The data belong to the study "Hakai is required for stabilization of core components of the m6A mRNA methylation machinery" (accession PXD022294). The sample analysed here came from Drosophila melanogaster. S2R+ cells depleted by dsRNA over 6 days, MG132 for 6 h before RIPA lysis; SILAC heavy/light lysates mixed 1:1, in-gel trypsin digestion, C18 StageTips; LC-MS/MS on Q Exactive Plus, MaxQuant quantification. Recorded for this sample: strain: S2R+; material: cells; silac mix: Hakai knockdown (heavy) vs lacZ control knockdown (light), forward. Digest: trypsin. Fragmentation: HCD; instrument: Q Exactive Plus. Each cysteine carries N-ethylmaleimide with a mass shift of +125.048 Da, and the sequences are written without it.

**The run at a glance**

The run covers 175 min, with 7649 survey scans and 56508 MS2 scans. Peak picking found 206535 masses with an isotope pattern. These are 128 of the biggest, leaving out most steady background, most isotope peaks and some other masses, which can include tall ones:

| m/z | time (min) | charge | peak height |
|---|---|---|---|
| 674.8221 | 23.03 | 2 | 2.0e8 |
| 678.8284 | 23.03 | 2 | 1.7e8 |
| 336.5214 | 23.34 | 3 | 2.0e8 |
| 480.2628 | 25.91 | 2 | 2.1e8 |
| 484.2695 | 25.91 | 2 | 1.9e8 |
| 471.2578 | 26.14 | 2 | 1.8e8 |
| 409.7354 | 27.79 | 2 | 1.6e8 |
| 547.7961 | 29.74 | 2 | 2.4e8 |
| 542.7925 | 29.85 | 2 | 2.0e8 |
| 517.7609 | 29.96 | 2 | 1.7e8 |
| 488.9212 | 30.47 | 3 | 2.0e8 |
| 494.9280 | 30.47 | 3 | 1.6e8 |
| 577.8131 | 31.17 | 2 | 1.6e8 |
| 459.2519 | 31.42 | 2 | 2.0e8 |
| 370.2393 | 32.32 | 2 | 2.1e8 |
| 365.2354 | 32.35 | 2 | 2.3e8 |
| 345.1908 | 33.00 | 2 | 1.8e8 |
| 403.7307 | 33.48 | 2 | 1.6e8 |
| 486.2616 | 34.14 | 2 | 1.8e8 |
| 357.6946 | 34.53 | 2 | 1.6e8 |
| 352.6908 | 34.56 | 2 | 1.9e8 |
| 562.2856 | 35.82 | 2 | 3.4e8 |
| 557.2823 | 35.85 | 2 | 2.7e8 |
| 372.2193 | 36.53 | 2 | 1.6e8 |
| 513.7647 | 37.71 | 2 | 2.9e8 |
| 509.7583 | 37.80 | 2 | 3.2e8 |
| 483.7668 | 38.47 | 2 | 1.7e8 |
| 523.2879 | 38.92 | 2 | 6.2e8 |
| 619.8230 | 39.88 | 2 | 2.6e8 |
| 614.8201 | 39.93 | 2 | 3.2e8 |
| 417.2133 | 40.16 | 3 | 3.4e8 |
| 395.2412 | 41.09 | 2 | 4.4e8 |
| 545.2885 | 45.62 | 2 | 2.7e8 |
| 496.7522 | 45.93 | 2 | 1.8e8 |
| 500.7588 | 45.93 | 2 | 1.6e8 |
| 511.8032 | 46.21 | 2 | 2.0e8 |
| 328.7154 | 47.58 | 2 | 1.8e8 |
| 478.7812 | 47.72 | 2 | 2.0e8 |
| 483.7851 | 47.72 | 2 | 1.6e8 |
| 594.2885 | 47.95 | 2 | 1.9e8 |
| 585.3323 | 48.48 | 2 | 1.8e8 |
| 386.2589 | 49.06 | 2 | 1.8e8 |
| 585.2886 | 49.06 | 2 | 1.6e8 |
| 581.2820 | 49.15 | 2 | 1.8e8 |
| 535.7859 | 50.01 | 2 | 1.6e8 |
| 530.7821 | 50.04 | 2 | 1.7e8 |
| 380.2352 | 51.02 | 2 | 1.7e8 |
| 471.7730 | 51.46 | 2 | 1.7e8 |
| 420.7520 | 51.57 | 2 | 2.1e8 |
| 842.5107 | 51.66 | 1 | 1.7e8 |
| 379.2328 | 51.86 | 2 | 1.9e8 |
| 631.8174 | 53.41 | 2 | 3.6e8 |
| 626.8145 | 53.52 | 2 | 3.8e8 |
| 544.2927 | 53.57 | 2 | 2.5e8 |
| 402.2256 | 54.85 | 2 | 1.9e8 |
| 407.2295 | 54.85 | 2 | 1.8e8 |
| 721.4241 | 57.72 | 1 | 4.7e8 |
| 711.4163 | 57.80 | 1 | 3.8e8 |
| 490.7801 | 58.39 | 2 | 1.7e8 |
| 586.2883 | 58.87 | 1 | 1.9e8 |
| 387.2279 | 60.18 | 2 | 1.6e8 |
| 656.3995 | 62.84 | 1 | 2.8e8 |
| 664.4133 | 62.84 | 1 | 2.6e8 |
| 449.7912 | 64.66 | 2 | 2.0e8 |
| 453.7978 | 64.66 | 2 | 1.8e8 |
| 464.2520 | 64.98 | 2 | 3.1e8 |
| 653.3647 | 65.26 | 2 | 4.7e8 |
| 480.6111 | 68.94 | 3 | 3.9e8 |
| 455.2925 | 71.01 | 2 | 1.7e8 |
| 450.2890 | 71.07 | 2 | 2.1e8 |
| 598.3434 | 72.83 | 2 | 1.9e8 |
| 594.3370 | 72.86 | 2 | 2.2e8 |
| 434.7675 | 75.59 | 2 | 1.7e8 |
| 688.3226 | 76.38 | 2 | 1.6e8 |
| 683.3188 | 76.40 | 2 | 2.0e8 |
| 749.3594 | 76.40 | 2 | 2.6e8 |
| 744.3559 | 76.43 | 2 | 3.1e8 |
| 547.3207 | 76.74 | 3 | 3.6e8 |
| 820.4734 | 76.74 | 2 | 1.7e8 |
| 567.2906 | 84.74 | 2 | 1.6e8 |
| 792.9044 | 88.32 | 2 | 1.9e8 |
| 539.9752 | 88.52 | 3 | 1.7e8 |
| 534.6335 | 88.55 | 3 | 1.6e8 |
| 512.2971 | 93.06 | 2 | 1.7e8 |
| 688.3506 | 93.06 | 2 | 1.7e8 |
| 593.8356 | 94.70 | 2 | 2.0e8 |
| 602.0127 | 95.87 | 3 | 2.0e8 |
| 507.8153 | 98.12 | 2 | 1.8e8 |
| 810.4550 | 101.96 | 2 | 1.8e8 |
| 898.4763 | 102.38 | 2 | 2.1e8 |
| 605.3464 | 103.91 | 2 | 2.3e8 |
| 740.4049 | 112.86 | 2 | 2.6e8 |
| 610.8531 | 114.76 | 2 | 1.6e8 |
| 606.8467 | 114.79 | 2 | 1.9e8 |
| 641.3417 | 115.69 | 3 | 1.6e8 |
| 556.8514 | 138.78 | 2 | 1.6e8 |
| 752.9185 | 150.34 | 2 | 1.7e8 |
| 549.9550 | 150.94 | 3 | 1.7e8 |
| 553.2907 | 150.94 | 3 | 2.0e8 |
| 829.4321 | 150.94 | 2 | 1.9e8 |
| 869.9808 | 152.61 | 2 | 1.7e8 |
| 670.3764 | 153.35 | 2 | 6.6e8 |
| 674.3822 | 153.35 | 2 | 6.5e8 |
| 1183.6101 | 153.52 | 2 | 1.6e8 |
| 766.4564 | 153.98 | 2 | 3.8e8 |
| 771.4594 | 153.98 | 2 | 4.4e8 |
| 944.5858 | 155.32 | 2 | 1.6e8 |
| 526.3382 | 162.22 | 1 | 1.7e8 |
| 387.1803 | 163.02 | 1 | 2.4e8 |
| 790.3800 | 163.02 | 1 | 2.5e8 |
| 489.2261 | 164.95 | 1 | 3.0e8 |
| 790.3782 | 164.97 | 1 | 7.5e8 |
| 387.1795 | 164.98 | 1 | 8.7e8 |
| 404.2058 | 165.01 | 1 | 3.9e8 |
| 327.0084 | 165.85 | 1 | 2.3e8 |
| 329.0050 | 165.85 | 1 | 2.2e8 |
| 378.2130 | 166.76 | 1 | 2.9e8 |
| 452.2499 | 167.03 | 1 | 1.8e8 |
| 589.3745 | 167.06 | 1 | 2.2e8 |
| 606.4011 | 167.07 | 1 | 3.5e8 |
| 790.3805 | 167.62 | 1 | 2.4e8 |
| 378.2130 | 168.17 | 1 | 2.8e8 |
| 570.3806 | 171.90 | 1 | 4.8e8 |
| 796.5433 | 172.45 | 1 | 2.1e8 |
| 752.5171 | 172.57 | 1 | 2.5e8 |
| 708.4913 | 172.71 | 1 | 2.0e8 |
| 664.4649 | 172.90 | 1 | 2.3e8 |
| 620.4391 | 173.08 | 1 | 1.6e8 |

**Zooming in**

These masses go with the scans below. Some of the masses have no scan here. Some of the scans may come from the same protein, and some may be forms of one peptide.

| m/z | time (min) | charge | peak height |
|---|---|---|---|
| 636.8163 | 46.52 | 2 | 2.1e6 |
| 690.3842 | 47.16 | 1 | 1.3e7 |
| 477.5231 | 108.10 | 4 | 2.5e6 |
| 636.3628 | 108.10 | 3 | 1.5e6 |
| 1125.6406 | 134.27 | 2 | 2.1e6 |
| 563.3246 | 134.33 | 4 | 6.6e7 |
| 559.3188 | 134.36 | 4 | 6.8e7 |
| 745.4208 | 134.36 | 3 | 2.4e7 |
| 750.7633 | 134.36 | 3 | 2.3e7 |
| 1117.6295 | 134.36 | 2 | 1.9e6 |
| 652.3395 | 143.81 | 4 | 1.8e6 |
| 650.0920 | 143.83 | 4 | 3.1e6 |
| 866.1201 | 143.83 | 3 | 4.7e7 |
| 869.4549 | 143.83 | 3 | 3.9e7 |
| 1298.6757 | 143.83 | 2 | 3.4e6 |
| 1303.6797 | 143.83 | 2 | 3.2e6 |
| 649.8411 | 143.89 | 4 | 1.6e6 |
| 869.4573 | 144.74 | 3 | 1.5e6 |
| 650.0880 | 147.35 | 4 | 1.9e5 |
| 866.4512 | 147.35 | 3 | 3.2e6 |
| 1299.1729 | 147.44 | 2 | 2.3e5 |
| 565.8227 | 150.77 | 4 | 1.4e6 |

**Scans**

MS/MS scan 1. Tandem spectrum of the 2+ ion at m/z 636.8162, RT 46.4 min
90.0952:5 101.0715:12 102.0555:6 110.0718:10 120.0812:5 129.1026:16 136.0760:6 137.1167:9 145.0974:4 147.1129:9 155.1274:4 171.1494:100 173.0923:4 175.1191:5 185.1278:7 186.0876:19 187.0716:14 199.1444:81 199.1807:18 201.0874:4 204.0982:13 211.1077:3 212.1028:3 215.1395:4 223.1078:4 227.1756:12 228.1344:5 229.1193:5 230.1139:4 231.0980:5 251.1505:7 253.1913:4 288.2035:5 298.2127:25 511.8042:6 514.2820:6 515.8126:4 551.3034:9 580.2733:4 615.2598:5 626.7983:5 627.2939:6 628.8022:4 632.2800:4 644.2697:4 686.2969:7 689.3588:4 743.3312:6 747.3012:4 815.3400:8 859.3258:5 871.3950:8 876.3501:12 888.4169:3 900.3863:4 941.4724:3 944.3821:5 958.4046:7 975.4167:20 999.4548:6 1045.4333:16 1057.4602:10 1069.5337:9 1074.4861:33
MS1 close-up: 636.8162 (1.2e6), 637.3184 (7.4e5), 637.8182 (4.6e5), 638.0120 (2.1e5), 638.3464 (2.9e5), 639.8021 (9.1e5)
Interpretation: VVVVEDHYQQG, probability 99%
Peak annotations: 204.0982 is y2, 632.2800 is y5, 747.3012 is y6, 876.3501 is y7, 975.4167 is y8, 1074.4861 is y9, 199.1444 is b2, 298.2127 is b3, 941.4724 is b8, 1069.5337 is b9, 186.0876 is y2-H2O, 187.0716 is y2-NH3, 859.3258 is y7-NH3, 1057.4602 is y9-NH3, 171.1494 is a2, 211.1077 is internal VE-H2O, 229.1193 is internal VE, 101.0715 is imm. Q, 102.0555 is imm. E, 110.0718 is imm. H, 136.0760 is imm. Y

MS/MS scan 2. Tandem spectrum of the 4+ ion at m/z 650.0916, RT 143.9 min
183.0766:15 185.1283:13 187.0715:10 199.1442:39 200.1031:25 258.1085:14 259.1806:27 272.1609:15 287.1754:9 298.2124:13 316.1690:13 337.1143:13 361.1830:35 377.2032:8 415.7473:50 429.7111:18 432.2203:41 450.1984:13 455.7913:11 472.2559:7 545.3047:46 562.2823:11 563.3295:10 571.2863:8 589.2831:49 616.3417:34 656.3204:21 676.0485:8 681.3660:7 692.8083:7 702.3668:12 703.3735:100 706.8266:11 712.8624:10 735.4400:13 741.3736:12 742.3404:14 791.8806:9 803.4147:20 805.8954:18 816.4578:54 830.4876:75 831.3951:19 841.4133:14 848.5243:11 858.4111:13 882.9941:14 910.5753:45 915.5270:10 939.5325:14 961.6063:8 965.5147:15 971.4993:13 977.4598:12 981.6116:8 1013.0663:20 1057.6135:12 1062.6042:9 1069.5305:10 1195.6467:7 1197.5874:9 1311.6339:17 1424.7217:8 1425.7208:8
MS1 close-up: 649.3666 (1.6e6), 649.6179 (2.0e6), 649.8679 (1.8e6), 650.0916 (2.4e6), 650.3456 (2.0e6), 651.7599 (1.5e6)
Interpretation: VVVVEDHYQQGGLGEAVLSALAGER isolated at M+1, probability 99%
Peak annotations: 361.1830 is y3, 432.2203 is y4, 545.3047 is y5, 616.3417 is y6, 703.3735 is y7, 816.4578 is y8, 915.5270 is y9, 199.1442 is b2, 298.2124 is b3, 1069.5305 is b9, 1197.5874 is b10, 1311.6339 is b12, 656.3204 is b12++, 1424.7217 is b13, 712.8624 is b13++, 741.3736 is b14++, 805.8954 is b15++, 841.4133 is b16++, 258.1085 is internal GEA, 272.1609 is internal LSA, 1425.7208 is b13 13C

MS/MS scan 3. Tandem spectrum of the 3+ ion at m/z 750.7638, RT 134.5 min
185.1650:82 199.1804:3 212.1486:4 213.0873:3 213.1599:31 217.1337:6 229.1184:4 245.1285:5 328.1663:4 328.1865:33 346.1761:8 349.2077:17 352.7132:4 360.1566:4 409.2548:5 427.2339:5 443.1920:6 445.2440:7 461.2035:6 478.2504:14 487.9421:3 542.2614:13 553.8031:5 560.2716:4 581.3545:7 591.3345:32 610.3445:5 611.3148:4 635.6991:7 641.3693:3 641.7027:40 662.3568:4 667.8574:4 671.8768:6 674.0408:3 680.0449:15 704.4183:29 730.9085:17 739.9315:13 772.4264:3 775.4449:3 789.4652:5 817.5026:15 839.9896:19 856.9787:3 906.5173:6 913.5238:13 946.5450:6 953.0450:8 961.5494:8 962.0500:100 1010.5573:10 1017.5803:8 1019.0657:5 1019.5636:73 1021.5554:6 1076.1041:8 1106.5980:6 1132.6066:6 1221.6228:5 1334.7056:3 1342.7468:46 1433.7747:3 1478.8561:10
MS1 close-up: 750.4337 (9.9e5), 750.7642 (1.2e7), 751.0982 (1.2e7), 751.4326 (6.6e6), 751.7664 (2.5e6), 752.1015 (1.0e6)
Interpretation: VIDPFTVK[+8.0142]PLDAELIIEHGK[+8.0142], probability 99%
Peak annotations: 212.1486 is y2, 349.2077 is y3, 478.2504 is y4, 591.3345 is y5, 704.4183 is y6, 352.7132 is y6++, 817.5026 is y7, 409.2548 is y7++, 946.5450 is y8, 1017.5803 is y9, 1132.6066 is y10, 1342.7468 is y12, 671.8768 is y12++, 1478.8561 is y13, 739.9315 is y13++, 789.4652 is y14++, 839.9896 is y15++, 913.5238 is y16++, 962.0500 is y17++, 641.7027 is y17+++, 1019.5636 is y18++, 680.0449 is y18+++, 1076.1041 is y19++, 213.1599 is b2, 328.1865 is b3, 772.4264 is b7, 1433.7747 is b13, 953.0450 is y17-H2O++, 1010.5573 is y18-H2O++, 185.1650 is a2, 213.0873 is internal DP, 217.1337 is internal PF-CO, 229.1184 is internal ID, 245.1285 is internal PF, 328.1663 is internal PFT-H2O, 346.1761 is internal PFT, 360.1566 is internal DPF, 445.2440 is internal PFTV, 461.2035 is internal DPFT, 581.3545 is internal PFTVK[+8.0142]

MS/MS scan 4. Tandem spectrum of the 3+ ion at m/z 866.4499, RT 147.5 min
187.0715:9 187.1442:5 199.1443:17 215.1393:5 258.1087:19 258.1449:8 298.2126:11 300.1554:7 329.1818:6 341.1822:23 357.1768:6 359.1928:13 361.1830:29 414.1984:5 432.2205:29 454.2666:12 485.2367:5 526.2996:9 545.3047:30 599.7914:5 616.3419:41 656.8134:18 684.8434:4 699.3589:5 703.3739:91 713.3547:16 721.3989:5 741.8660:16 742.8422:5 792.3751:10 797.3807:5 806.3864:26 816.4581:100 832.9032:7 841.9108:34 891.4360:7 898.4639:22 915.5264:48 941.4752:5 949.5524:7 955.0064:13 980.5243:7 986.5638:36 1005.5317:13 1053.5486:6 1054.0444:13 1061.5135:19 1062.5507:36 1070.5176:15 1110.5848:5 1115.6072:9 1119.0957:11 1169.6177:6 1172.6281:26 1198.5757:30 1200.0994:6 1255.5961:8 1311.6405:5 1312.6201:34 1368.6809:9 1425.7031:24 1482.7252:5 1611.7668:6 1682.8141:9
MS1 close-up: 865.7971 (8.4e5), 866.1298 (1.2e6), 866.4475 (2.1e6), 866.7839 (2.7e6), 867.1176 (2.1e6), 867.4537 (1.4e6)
Compared with scan 1, this peptide measures about 1324.71 Da heavier. Shared peaks include that scan's b2, b3 and b8.
Interpretation: VVVVEDHYQ[+0.9840]QGGLGEAVLSALAGER, probability 95%
Peak annotations: 361.1830 is y3, 432.2205 is y4, 545.3047 is y5, 616.3419 is y6, 703.3739 is y7, 816.4581 is y8, 915.5264 is y9, 986.5638 is y10, 1115.6072 is y11, 1172.6281 is y12, 1200.0994 is y23++, 199.1443 is b2, 298.2126 is b3, 941.4752 is b8, 1070.5176 is b9, 1198.5757 is b10, 599.7914 is b10++, 1255.5961 is b11, 1312.6201 is b12, 656.8134 is b12++, 1425.7031 is b13, 713.3547 is b13++, 1482.7252 is b14, 741.8660 is b14++, 1611.7668 is b15, 806.3864 is b15++, 1682.8141 is b16, 841.9108 is b16++, 891.4360 is b17++, 797.3807 is b15-H2O++, 832.9032 is b16-H2O++, 187.0715 is internal GE, 258.1087 is internal Q[+0.9840]Q, 300.1554 is internal LGE, 357.1768 is internal GLGE

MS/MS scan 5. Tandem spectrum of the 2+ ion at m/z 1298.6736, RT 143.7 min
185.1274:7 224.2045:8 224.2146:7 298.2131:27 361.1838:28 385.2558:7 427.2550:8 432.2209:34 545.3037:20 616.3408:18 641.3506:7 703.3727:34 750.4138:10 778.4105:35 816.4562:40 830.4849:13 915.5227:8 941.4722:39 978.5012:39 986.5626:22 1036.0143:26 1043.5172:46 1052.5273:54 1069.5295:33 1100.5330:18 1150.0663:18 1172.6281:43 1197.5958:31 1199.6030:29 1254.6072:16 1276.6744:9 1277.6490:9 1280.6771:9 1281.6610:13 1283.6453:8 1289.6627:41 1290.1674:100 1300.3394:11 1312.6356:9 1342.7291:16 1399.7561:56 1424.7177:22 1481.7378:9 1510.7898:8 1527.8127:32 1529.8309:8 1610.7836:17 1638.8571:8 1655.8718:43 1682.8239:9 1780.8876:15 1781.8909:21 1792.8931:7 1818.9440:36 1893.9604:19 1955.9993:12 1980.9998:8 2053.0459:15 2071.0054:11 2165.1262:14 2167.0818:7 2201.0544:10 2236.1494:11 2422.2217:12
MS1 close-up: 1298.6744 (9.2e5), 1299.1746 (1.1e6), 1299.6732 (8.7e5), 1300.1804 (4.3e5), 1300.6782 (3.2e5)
Relative to scan 4, this peptide measures about 1.00 Da lighter. Shared peaks include that scan's y4, y5, y6, y7, y8, y9, y10 and y12. Moved by the same mass: that scan's b9 to 1069.5295, b10 to 1197.5958, b11 to 1254.6072, b13 to 1424.7177, b14 to 1481.7378.
Interpretation: VVVVEDHYQQGGLGEAVLSALAGER, probability 99%
Peak annotations: 361.1838 is y3, 432.2209 is y4, 545.3037 is y5, 616.3408 is y6, 703.3727 is y7, 816.4562 is y8, 915.5227 is y9, 986.5626 is y10, 1172.6281 is y12, 1342.7291 is y14, 1399.7561 is y15, 1527.8127 is y16, 1655.8718 is y17, 1818.9440 is y18, 1955.9993 is y19, 978.5012 is y19++, 2071.0054 is y20, 1036.0143 is y20++, 1100.5330 is y21++, 1150.0663 is y22++, 1199.6030 is y23++, 298.2131 is b3, 641.3506 is b6, 778.4105 is b7, 941.4722 is b8, 1069.5295 is b9, 1197.5958 is b10, 1254.6072 is b11, 1424.7177 is b13, 1481.7378 is b14, 1610.7836 is b15, 1780.8876 is b17, 1893.9604 is b18, 1980.9998 is b19, 2165.1262 is b21, 2236.1494 is b22, 2422.2217 is b24, 1510.7898 is y16-NH3, 1638.8571 is y17-NH3, 750.4138 is a7, 1289.6627 is precursor-H2O++, 1290.1674 is precursor-NH3++, 185.1274 is internal AL, 427.2550 is internal VVVE, 1781.8909 is b17 13C

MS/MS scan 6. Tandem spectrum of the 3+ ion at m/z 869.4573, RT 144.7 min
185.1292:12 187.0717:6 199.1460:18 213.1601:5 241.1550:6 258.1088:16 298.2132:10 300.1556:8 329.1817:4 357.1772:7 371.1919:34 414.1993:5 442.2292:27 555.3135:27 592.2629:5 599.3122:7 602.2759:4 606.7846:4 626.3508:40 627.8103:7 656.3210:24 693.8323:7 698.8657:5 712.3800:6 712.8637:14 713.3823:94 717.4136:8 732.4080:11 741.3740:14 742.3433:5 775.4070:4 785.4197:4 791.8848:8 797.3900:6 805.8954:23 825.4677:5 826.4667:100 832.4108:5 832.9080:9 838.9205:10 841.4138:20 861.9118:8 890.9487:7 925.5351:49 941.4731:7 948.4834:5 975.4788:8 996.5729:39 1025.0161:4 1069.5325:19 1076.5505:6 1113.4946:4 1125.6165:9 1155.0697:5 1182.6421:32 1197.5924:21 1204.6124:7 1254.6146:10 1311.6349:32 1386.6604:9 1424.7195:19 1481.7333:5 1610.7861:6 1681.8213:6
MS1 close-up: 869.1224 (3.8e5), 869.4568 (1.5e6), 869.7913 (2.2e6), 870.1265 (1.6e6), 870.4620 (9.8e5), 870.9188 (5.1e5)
Against scan 5, the neutral mass is about 10.02 Da heavier. Recurring here: scan 5's b3, b8, b9, b10, b11, b13, b14 and b15. Moved by the same mass: scan 5's y3 to 371.1919, y4 to 442.2292, y5 to 555.3135, y6 to 626.3508, y7 to 713.3823.
Interpretation: VVVVEDHYQQGGLGEAVLSALAGER[+10.0083], probability 99%
Peak annotations: 185.1292 is y1, 371.1919 is y3, 442.2292 is y4, 555.3135 is y5, 626.3508 is y6, 713.3823 is y7, 826.4667 is y8, 925.5351 is y9, 996.5729 is y10, 1125.6165 is y11, 1182.6421 is y12, 1155.0697 is y22++, 1204.6124 is y23++, 199.1460 is b2, 298.2132 is b3, 941.4731 is b8, 1069.5325 is b9, 1197.5924 is b10, 1254.6146 is b11, 627.8103 is b11++, 1311.6349 is b12, 656.3210 is b12++, 1424.7195 is b13, 712.8637 is b13++, 1481.7333 is b14, 741.3740 is b14++, 1610.7861 is b15, 805.8954 is b15++, 1681.8213 is b16, 841.4138 is b16++, 890.9487 is b17++, 797.3900 is b15-NH3++, 832.4108 is b16-H2O++, 832.9080 is b16-NH3++, 187.0717 is internal GE, 213.1601 is internal VL, 258.1088 is internal GEA, 300.1556 is internal LGE, 357.1772 is internal GLGE

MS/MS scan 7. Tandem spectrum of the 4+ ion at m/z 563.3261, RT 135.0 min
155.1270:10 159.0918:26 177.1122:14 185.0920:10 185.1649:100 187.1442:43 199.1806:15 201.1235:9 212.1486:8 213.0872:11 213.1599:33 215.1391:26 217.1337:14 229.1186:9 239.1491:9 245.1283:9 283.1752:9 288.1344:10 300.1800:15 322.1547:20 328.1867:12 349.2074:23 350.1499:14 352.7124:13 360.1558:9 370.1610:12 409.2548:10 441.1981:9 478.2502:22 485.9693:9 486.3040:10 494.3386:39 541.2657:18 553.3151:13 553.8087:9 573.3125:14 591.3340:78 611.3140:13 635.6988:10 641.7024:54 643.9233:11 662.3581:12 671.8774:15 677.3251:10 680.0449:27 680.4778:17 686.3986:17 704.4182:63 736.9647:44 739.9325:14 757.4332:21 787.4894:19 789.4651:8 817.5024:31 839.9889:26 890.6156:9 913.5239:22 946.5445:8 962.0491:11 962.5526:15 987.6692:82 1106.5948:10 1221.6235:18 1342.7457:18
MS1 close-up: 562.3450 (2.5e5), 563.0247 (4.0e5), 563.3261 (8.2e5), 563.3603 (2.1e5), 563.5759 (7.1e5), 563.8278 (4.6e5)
The same neutral mass as scan 3, in a different charge state and at about the same time. Shared peaks include that scan's y12++, y13++, y14++, y15++, y16++, y17++, y17+++ and y18+++.
Interpretation: VIDPFTVK[+8.0142]PLDAELIIEHGK[+8.0142], probability 99%
Peak annotations: 155.1270 is y1, 212.1486 is y2, 349.2074 is y3, 478.2502 is y4, 591.3340 is y5, 704.4182 is y6, 352.7124 is y6++, 817.5024 is y7, 409.2548 is y7++, 946.5445 is y8, 1342.7457 is y12, 671.8774 is y12++, 739.9325 is y13++, 789.4651 is y14++, 839.9889 is y15++, 913.5239 is y16++, 962.0491 is y17++, 641.7024 is y17+++, 680.0449 is y18+++, 213.1599 is b2, 328.1867 is b3, 185.1649 is a2, 185.0920 is internal DP-CO, 201.1235 is internal TV, 213.0872 is internal DP, 217.1337 is internal PF-CO, 229.1186 is internal ID, 245.1283 is internal PF, 360.1558 is internal DPF, 962.5526 is y17++ 13C

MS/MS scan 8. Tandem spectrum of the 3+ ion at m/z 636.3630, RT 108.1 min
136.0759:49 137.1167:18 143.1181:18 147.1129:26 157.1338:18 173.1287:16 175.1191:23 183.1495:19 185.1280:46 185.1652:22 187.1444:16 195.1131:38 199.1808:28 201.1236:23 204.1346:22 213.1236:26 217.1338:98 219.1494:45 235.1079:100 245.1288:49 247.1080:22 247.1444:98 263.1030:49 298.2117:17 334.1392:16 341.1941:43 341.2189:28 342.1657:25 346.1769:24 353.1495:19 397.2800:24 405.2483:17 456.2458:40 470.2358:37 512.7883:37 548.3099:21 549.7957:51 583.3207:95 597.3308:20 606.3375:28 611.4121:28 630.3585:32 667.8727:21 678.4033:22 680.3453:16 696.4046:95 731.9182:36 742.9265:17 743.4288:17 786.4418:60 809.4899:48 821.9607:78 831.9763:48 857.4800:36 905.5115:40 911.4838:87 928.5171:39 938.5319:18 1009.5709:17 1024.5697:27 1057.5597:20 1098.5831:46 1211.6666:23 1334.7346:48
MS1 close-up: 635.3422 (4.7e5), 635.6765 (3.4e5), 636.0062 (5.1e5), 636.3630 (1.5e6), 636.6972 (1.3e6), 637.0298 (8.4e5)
Interpretation: PFTVKPLDAELIIEHGK, probability 99%
Peak annotations: 147.1129 is y1, 204.1346 is y2, 341.1941 is y3, 470.2358 is y4, 583.3207 is y5, 696.4046 is y6, 809.4899 is y7, 405.2483 is y7++, 938.5319 is y8, 1009.5709 is y9, 1334.7346 is y12, 667.8727 is y12++, 731.9182 is y13++, 831.9763 is y15++, 905.5115 is y16++, 245.1288 is b2, 346.1769 is b3, 1098.5831 is b10, 549.7957 is b10++, 1211.6666 is b11, 606.3375 is b11++, 597.3308 is b11-H2O++, 217.1338 is a2, 630.3585 is precursor-H2O+++, 173.1287 is internal TV-CO, 201.1236 is internal TV

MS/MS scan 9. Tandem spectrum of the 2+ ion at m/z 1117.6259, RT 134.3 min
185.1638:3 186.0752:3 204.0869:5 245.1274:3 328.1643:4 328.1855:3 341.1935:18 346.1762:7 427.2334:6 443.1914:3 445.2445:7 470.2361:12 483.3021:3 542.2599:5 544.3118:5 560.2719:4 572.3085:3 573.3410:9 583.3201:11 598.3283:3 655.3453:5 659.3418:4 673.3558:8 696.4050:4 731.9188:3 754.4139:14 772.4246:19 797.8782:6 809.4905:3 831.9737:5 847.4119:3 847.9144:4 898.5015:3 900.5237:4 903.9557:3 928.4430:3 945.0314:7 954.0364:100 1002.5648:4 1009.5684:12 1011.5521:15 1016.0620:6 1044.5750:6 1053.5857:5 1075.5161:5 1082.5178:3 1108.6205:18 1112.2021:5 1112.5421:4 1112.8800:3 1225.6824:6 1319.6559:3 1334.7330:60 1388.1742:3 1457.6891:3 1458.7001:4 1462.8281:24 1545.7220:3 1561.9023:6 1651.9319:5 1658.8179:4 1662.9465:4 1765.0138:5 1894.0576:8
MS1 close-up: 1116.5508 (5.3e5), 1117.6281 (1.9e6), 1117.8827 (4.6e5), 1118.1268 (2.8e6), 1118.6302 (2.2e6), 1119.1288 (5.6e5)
Against scan 3, this peptide measures about 16.03 Da lighter. The peaks in common include scan 3's b3 and b7. Moved by the same mass, divided by the ion's charge: scan 3's y13 to 1462.8281, y13++ to 731.9188, y15++ to 831.9737, y17++ to 954.0364, y18++ to 1011.5521.
Interpretation: VIDPFTVKPLDAELIIEHGK, probability 99%
Peak annotations: 341.1935 is y3, 470.2361 is y4, 583.3201 is y5, 696.4050 is y6, 809.4905 is y7, 1009.5684 is y9, 1334.7330 is y12, 1462.8281 is y13, 731.9188 is y13++, 1561.9023 is y14, 1662.9465 is y15, 831.9737 is y15++, 954.0364 is y17++, 1011.5521 is y18++, 328.1855 is b3, 572.3085 is b5, 673.3558 is b6, 772.4246 is b7, 900.5237 is b8, 1225.6824 is b11, 1651.9319 is b15, 1765.0138 is b16, 1894.0576 is b17, 1016.0620 is b18++, 1044.5750 is b19++, 945.0314 is y17-H2O++, 655.3453 is b6-H2O, 754.4139 is b7-H2O, 185.1638 is a2, 544.3118 is a5, 1108.6205 is precursor-H2O++, 245.1274 is internal PF, 328.1643 is internal PFT-H2O, 346.1762 is internal PFT, 445.2445 is internal PFTV, 573.3410 is internal PFTVK

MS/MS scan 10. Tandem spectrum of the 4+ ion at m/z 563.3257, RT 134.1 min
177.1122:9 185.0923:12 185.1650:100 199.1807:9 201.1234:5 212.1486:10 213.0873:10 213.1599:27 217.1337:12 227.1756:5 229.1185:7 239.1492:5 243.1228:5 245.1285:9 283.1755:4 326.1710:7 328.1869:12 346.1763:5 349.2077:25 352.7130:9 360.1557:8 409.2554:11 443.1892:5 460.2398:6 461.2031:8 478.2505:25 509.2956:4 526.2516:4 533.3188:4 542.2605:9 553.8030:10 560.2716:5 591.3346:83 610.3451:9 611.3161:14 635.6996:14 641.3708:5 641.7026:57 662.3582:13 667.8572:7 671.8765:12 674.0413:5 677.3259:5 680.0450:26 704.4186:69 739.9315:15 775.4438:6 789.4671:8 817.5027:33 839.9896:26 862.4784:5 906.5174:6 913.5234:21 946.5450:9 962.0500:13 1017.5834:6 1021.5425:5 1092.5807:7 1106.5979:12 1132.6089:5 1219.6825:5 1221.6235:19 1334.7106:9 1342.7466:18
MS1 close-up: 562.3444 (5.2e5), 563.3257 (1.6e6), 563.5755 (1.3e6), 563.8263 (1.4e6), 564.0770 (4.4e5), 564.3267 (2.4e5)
Same precursor as scan 7. Shared peaks include scan 7's y12++, y13++, y14++, y15++, y16++, y17++, y17+++ and y18+++.
Interpretation: VIDPFTVK[+8.0142]PLDAELIIEHGK[+8.0142], probability 99%
Peak annotations: 212.1486 is y2, 349.2077 is y3, 478.2505 is y4, 591.3346 is y5, 704.4186 is y6, 352.7130 is y6++, 817.5027 is y7, 409.2554 is y7++, 946.5450 is y8, 1017.5834 is y9, 509.2956 is y9++, 1132.6089 is y10, 1342.7466 is y12, 671.8765 is y12++, 739.9315 is y13++, 789.4671 is y14++, 839.9896 is y15++, 913.5234 is y16++, 962.0500 is y17++, 641.7026 is y17+++, 680.0450 is y18+++, 213.1599 is b2, 328.1869 is b3, 460.2398 is y4-H2O, 185.1650 is a2, 185.0923 is internal DP-CO, 199.1807 is internal LI-CO, 201.1234 is internal TV, 213.0873 is internal DP, 217.1337 is internal PF-CO, 227.1756 is internal LI, 229.1185 is internal ID, 245.1285 is internal PF, 326.1710 is internal IDP, 346.1763 is internal PFT, 360.1557 is internal DPF, 461.2031 is internal DPFT, 526.2516 is internal PLDAE

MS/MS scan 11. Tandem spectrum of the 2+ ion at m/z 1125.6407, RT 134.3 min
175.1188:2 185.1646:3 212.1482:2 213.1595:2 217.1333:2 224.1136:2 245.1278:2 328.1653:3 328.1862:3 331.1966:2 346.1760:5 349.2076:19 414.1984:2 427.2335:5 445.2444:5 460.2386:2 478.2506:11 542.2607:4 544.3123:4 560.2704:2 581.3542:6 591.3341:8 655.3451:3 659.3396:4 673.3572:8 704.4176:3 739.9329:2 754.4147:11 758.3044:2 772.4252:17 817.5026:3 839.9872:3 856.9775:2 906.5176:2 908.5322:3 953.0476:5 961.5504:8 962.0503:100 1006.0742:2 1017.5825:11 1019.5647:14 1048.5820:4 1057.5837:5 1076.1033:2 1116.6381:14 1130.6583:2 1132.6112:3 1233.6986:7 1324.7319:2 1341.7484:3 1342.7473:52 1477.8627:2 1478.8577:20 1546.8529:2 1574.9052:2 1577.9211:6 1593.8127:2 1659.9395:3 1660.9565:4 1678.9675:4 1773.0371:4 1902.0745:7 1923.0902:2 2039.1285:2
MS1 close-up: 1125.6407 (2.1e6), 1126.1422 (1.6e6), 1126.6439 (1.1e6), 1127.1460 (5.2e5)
Same neutral mass as scan 3, at another charge and at about the same time. Recurring here: scan 3's y10, y12, y13, y13++, y15++, y17++, y18++ and y19++.
Interpretation: VIDPFTVK[+8.0142]PLDAELIIEHGK[+8.0142], probability 99%
Peak annotations: 212.1482 is y2, 349.2076 is y3, 478.2506 is y4, 591.3341 is y5, 704.4176 is y6, 817.5026 is y7, 1017.5825 is y9, 1132.6112 is y10, 1342.7473 is y12, 1478.8577 is y13, 739.9329 is y13++, 1577.9211 is y14, 1678.9675 is y15, 839.9872 is y15++, 1923.0902 is y17, 962.0503 is y17++, 1019.5647 is y18++, 1076.1033 is y19++, 213.1595 is b2, 328.1862 is b3, 673.3572 is b6, 772.4252 is b7, 908.5322 is b8, 1233.6986 is b11, 1546.8529 is b14, 1659.9395 is b15, 1773.0371 is b16, 1902.0745 is b17, 2039.1285 is b18, 1048.5820 is b19++, 331.1966 is y3-H2O, 460.2386 is y4-H2O, 1324.7319 is y12-H2O, 1660.9565 is y15-H2O, 953.0476 is y17-H2O++, 655.3451 is b6-H2O, 754.4147 is b7-H2O, 185.1646 is a2, 1116.6381 is precursor-H2O++, 217.1333 is internal PF-CO, 245.1278 is internal PF, 328.1653 is internal PFT-H2O, 346.1760 is internal PFT, 445.2444 is internal PFTV, 581.3542 is internal PFTVK[+8.0142]

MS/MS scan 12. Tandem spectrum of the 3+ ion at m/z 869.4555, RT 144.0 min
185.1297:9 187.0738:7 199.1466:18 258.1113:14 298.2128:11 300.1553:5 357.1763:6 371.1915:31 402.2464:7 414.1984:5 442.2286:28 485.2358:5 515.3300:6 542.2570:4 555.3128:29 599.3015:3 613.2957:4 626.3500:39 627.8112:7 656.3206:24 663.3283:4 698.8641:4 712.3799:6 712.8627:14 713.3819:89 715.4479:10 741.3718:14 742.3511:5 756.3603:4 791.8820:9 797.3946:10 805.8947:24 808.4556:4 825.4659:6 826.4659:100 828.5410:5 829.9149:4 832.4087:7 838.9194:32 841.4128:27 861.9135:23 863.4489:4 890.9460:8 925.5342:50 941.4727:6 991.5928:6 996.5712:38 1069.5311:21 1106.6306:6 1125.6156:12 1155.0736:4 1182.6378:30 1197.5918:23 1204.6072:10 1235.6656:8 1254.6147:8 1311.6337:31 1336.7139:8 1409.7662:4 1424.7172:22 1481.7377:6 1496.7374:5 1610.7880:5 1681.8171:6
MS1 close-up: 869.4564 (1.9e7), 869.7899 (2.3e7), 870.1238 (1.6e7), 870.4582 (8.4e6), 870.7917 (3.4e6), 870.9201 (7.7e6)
The same precursor as scan 6. Recurring here: that scan's y7, y8, y9, y10, y11, y12, y22++ and y23++.
Interpretation: VVVVEDHYQQGGLGEAVLSALAGER[+10.0083], probability 99%
Peak annotations: 185.1297 is y1, 371.1915 is y3, 442.2286 is y4, 555.3128 is y5, 626.3500 is y6, 713.3819 is y7, 826.4659 is y8, 925.5342 is y9, 996.5712 is y10, 1125.6156 is y11, 1182.6378 is y12, 1409.7662 is y15, 1155.0736 is y22++, 1204.6072 is y23++, 199.1466 is b2, 298.2128 is b3, 941.4727 is b8, 1069.5311 is b9, 1197.5918 is b10, 599.3015 is b10++, 1254.6147 is b11, 627.8112 is b11++, 1311.6337 is b12, 656.3206 is b12++, 1424.7172 is b13, 712.8627 is b13++, 1481.7377 is b14, 741.3718 is b14++, 1610.7880 is b15, 805.8947 is b15++, 1681.8171 is b16, 841.4128 is b16++, 890.9460 is b17++, 808.4556 is y8-H2O, 832.4087 is b16-H2O++, 863.4489 is precursor-H2O+++, 300.1553 is internal LGE, 357.1763 is internal GLGE

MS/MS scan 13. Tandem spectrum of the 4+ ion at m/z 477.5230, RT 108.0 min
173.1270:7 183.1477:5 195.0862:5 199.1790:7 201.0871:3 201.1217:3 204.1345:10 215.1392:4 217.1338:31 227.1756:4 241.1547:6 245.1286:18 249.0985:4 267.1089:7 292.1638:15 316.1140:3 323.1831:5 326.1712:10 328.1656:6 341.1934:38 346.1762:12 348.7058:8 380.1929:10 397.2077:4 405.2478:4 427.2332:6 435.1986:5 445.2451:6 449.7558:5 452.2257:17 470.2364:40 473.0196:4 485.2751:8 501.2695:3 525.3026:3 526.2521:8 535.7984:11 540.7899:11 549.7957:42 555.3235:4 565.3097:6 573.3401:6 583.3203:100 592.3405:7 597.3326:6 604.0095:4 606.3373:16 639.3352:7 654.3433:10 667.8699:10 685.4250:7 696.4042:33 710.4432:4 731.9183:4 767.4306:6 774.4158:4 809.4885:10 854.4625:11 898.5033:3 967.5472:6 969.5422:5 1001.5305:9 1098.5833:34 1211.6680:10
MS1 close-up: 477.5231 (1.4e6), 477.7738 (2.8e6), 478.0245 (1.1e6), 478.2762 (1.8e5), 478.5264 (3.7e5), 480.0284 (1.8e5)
Same neutral mass as scan 8, in a different charge state and at about the same time. Recurring here: that scan's y3, y4, y5, y6, y7, y7++, y12++ and y13++.
Interpretation: PFTVKPLDAELIIEHGK, probability 99%
Peak annotations: 204.1345 is y2, 341.1934 is y3, 470.2364 is y4, 583.3203 is y5, 292.1638 is y5++, 696.4042 is y6, 348.7058 is y6++, 809.4885 is y7, 405.2478 is y7++, 667.8699 is y12++, 731.9183 is y13++, 604.0095 is y16+++, 245.1286 is b2, 346.1762 is b3, 445.2451 is b4, 573.3401 is b5, 898.5033 is b8, 449.7558 is b8++, 969.5422 is b9, 485.2751 is b9++, 1098.5833 is b10, 549.7957 is b10++, 1211.6680 is b11, 606.3373 is b11++, 323.1831 is y3-H2O, 452.2257 is y4-H2O, 565.3097 is y5-H2O, 328.1656 is b3-H2O, 427.2332 is b4-H2O, 555.3235 is b5-H2O, 540.7899 is b10-H2O++, 597.3326 is b11-H2O++, 217.1338 is a2, 473.0196 is precursor-H2O++++, 173.1270 is internal TV-CO, 195.0862 is internal HG, 199.1790 is internal LI-CO, 201.0871 is internal AE, 201.1217 is internal TV, 227.1756 is internal LI, 249.0985 is internal EH-H2O, 267.1089 is internal EH, 316.1140 is internal DAE, 326.1712 is internal PLD, 380.1929 is internal IEH, 397.2077 is internal PLDA, 526.2521 is internal PLDAE, 639.3352 is internal PLDAEL

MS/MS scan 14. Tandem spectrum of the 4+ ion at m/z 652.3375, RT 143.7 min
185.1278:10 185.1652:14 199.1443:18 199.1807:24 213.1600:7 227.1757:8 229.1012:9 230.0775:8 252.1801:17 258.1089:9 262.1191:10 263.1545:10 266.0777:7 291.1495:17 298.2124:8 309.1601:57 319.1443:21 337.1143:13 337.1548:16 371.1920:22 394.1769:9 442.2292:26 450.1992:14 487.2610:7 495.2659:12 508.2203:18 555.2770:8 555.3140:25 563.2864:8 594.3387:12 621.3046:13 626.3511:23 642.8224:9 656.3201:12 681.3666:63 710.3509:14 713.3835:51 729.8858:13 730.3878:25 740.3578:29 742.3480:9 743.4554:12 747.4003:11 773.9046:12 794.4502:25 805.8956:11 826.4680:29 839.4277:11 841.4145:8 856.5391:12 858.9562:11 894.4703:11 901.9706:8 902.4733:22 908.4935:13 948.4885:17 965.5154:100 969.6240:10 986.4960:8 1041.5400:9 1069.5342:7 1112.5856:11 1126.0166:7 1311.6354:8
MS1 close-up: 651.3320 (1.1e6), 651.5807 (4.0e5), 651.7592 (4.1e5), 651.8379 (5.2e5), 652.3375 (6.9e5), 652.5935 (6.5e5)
The same neutral mass as scan 12, at another charge and at about the same time. Shared peaks include scan 12's b16++, y1, y3, y4, y5, y6, y7 and y8.
Interpretation: VVVVEDHYQQGGLGEAVLSALAGER[+10.0083], probability 90%
Peak annotations: 185.1278 is y1, 371.1920 is y3, 442.2292 is y4, 555.3140 is y5, 626.3511 is y6, 713.3835 is y7, 826.4680 is y8, 199.1443 is b2, 298.2124 is b3, 1069.5342 is b9, 1311.6354 is b12, 656.3201 is b12++, 805.8956 is b15++, 841.4145 is b16++, 1041.5400 is a9, 258.1089 is internal GEA

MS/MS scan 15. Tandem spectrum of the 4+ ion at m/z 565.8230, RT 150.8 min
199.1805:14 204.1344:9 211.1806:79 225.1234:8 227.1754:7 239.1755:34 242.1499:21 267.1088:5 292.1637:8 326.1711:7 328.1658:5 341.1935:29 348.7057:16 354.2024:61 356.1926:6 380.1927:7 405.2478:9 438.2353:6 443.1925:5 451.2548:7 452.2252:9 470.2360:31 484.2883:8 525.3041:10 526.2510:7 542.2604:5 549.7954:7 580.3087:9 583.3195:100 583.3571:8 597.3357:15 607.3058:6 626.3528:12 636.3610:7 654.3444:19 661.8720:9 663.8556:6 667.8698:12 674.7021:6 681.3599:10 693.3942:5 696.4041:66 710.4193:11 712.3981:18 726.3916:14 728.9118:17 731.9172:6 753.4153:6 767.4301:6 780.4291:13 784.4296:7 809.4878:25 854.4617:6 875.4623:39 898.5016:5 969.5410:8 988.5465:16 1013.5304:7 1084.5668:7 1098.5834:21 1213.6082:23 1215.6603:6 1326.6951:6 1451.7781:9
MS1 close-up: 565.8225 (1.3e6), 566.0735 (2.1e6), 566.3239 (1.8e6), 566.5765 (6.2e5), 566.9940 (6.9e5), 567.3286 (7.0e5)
Against scan 9, this peptide measures about 26.03 Da heavier. Recurring here: scan 9's y3, y4, y5, y6, y7 and y13++. Shifted by that mass: scan 9's b3 to 354.2024.
Interpretation: [+26.0157]-VIDPFTVKPLDAELIIEHGK, probability 80% / none of these, probability 20%
Peak annotations: 204.1344 is y2, 341.1935 is y3, 470.2360 is y4, 583.3195 is y5, 292.1637 is y5++, 696.4041 is y6, 348.7057 is y6++, 809.4878 is y7, 405.2478 is y7++, 667.8698 is y12++, 731.9172 is y13++, 636.3610 is y17+++, 674.7021 is y18+++, 712.3981 is y19+++, 239.1755 is b2, 354.2024 is b3, 451.2548 is b4, 626.3528 is b11++, 661.8720 is b12++, 1451.7781 is b13, 726.3916 is b13++, 452.2252 is y4-H2O, 580.3087 is b5-H2O, 681.3599 is b6-H2O, 780.4291 is b7-H2O, 211.1806 is a2, 199.1805 is internal LI-CO, 227.1754 is internal LI, 267.1088 is internal EH, 326.1711 is internal IDP, 380.1927 is internal IEH, 526.2510 is internal PLDAE

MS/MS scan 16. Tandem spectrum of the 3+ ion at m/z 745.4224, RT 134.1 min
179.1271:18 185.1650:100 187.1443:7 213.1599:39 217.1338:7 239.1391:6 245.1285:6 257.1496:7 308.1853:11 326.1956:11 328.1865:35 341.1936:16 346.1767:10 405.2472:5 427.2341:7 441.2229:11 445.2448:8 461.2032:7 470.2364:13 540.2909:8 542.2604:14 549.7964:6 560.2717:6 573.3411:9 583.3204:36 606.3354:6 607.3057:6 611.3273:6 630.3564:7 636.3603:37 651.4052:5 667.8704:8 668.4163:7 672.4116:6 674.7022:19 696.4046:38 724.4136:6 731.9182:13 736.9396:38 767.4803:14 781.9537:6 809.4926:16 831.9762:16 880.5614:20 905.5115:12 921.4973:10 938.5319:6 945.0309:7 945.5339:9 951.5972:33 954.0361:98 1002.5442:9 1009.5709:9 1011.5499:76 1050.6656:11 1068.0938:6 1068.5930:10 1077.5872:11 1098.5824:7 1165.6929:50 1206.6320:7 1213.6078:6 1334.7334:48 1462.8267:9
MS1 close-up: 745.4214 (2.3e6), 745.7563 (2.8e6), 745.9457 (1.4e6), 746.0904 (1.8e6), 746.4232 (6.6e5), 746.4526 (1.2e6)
Same neutral mass as scan 9, in a different charge state and at about the same time. Shared peaks include scan 9's y7, y9, y12, y13, y13++, y15++, y17++ and y18++.
Interpretation: VIDPFTVKPLDAELIIEHGK, probability 99%
Peak annotations: 341.1936 is y3, 470.2364 is y4, 583.3204 is y5, 696.4046 is y6, 809.4926 is y7, 405.2472 is y7++, 938.5319 is y8, 1009.5709 is y9, 1334.7334 is y12, 667.8704 is y12++, 1462.8267 is y13, 731.9182 is y13++, 831.9762 is y15++, 905.5115 is y16++, 954.0361 is y17++, 636.3603 is y17+++, 1011.5499 is y18++, 674.7022 is y18+++, 1068.0938 is y19++, 213.1599 is b2, 328.1865 is b3, 921.4973 is y8-NH3, 945.0309 is y17-H2O++, 1002.5442 is y18-H2O++, 185.1650 is a2, 217.1338 is internal PF-CO, 245.1285 is internal PF, 346.1767 is internal PFT, 445.2448 is internal PFTV, 461.2032 is internal DPFT, 573.3411 is internal PFTVK, 945.5339 is y17-H2O++ 13C, 1068.5930 is y19++ 13C

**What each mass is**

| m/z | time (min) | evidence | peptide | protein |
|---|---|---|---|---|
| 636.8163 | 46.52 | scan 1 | VVVVEDHYQQG | Tkt |
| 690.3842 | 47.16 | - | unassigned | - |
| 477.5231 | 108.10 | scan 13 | PFTVKPLDAELIIEHGK | Tkt |
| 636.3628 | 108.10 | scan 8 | PFTVKPLDAELIIEHGK | Tkt |
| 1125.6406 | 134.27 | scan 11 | VIDPFTVK[+8.0142]PLDAELIIEHGK[+8.0142] | Tkt |
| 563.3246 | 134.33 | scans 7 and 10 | VIDPFTVK[+8.0142]PLDAELIIEHGK[+8.0142] | Tkt |
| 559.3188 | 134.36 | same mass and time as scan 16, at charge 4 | VIDPFTVKPLDAELIIEHGK | Tkt |
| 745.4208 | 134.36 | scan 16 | VIDPFTVKPLDAELIIEHGK | Tkt |
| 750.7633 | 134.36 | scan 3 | VIDPFTVK[+8.0142]PLDAELIIEHGK[+8.0142] | Tkt |
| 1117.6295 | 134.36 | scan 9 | VIDPFTVKPLDAELIIEHGK | Tkt |
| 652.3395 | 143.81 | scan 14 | VVVVEDHYQQGGLGEAVLSALAGER[+10.0083] | Tkt |
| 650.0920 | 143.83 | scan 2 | VVVVEDHYQQGGLGEAVLSALAGER isolated at M+1 | Tkt |
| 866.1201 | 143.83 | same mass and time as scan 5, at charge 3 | VVVVEDHYQQGGLGEAVLSALAGER | Tkt |
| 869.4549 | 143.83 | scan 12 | VVVVEDHYQQGGLGEAVLSALAGER[+10.0083] | Tkt |
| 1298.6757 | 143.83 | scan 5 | VVVVEDHYQQGGLGEAVLSALAGER | Tkt |
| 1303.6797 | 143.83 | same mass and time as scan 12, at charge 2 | VVVVEDHYQQGGLGEAVLSALAGER[+10.0083] | Tkt |
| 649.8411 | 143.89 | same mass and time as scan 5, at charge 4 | VVVVEDHYQQGGLGEAVLSALAGER | Tkt |
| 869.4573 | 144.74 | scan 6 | VVVVEDHYQQGGLGEAVLSALAGER[+10.0083] | Tkt |
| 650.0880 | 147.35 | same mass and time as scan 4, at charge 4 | VVVVEDHYQ[+0.9840]QGGLGEAVLSALAGER | Tkt |
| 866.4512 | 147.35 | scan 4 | VVVVEDHYQ[+0.9840]QGGLGEAVLSALAGER | Tkt |
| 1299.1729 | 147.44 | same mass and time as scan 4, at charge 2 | VVVVEDHYQ[+0.9840]QGGLGEAVLSALAGER | Tkt |
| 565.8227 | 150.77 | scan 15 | [+26.0157]-VIDPFTVKPLDAELIIEHGK (uncertain) | Tkt, if the peptide is right |

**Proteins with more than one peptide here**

- Scans 1, 2, 3, 4, 5, 6, 7, 8, 9, 10, 11, 12, 13, 14 and 16: 4 peptides of transketolase (Tkt, Q9VHN7). These scans cover residues 535-554 and 560-584 of its 626 residues. Scan 15 may belong here too.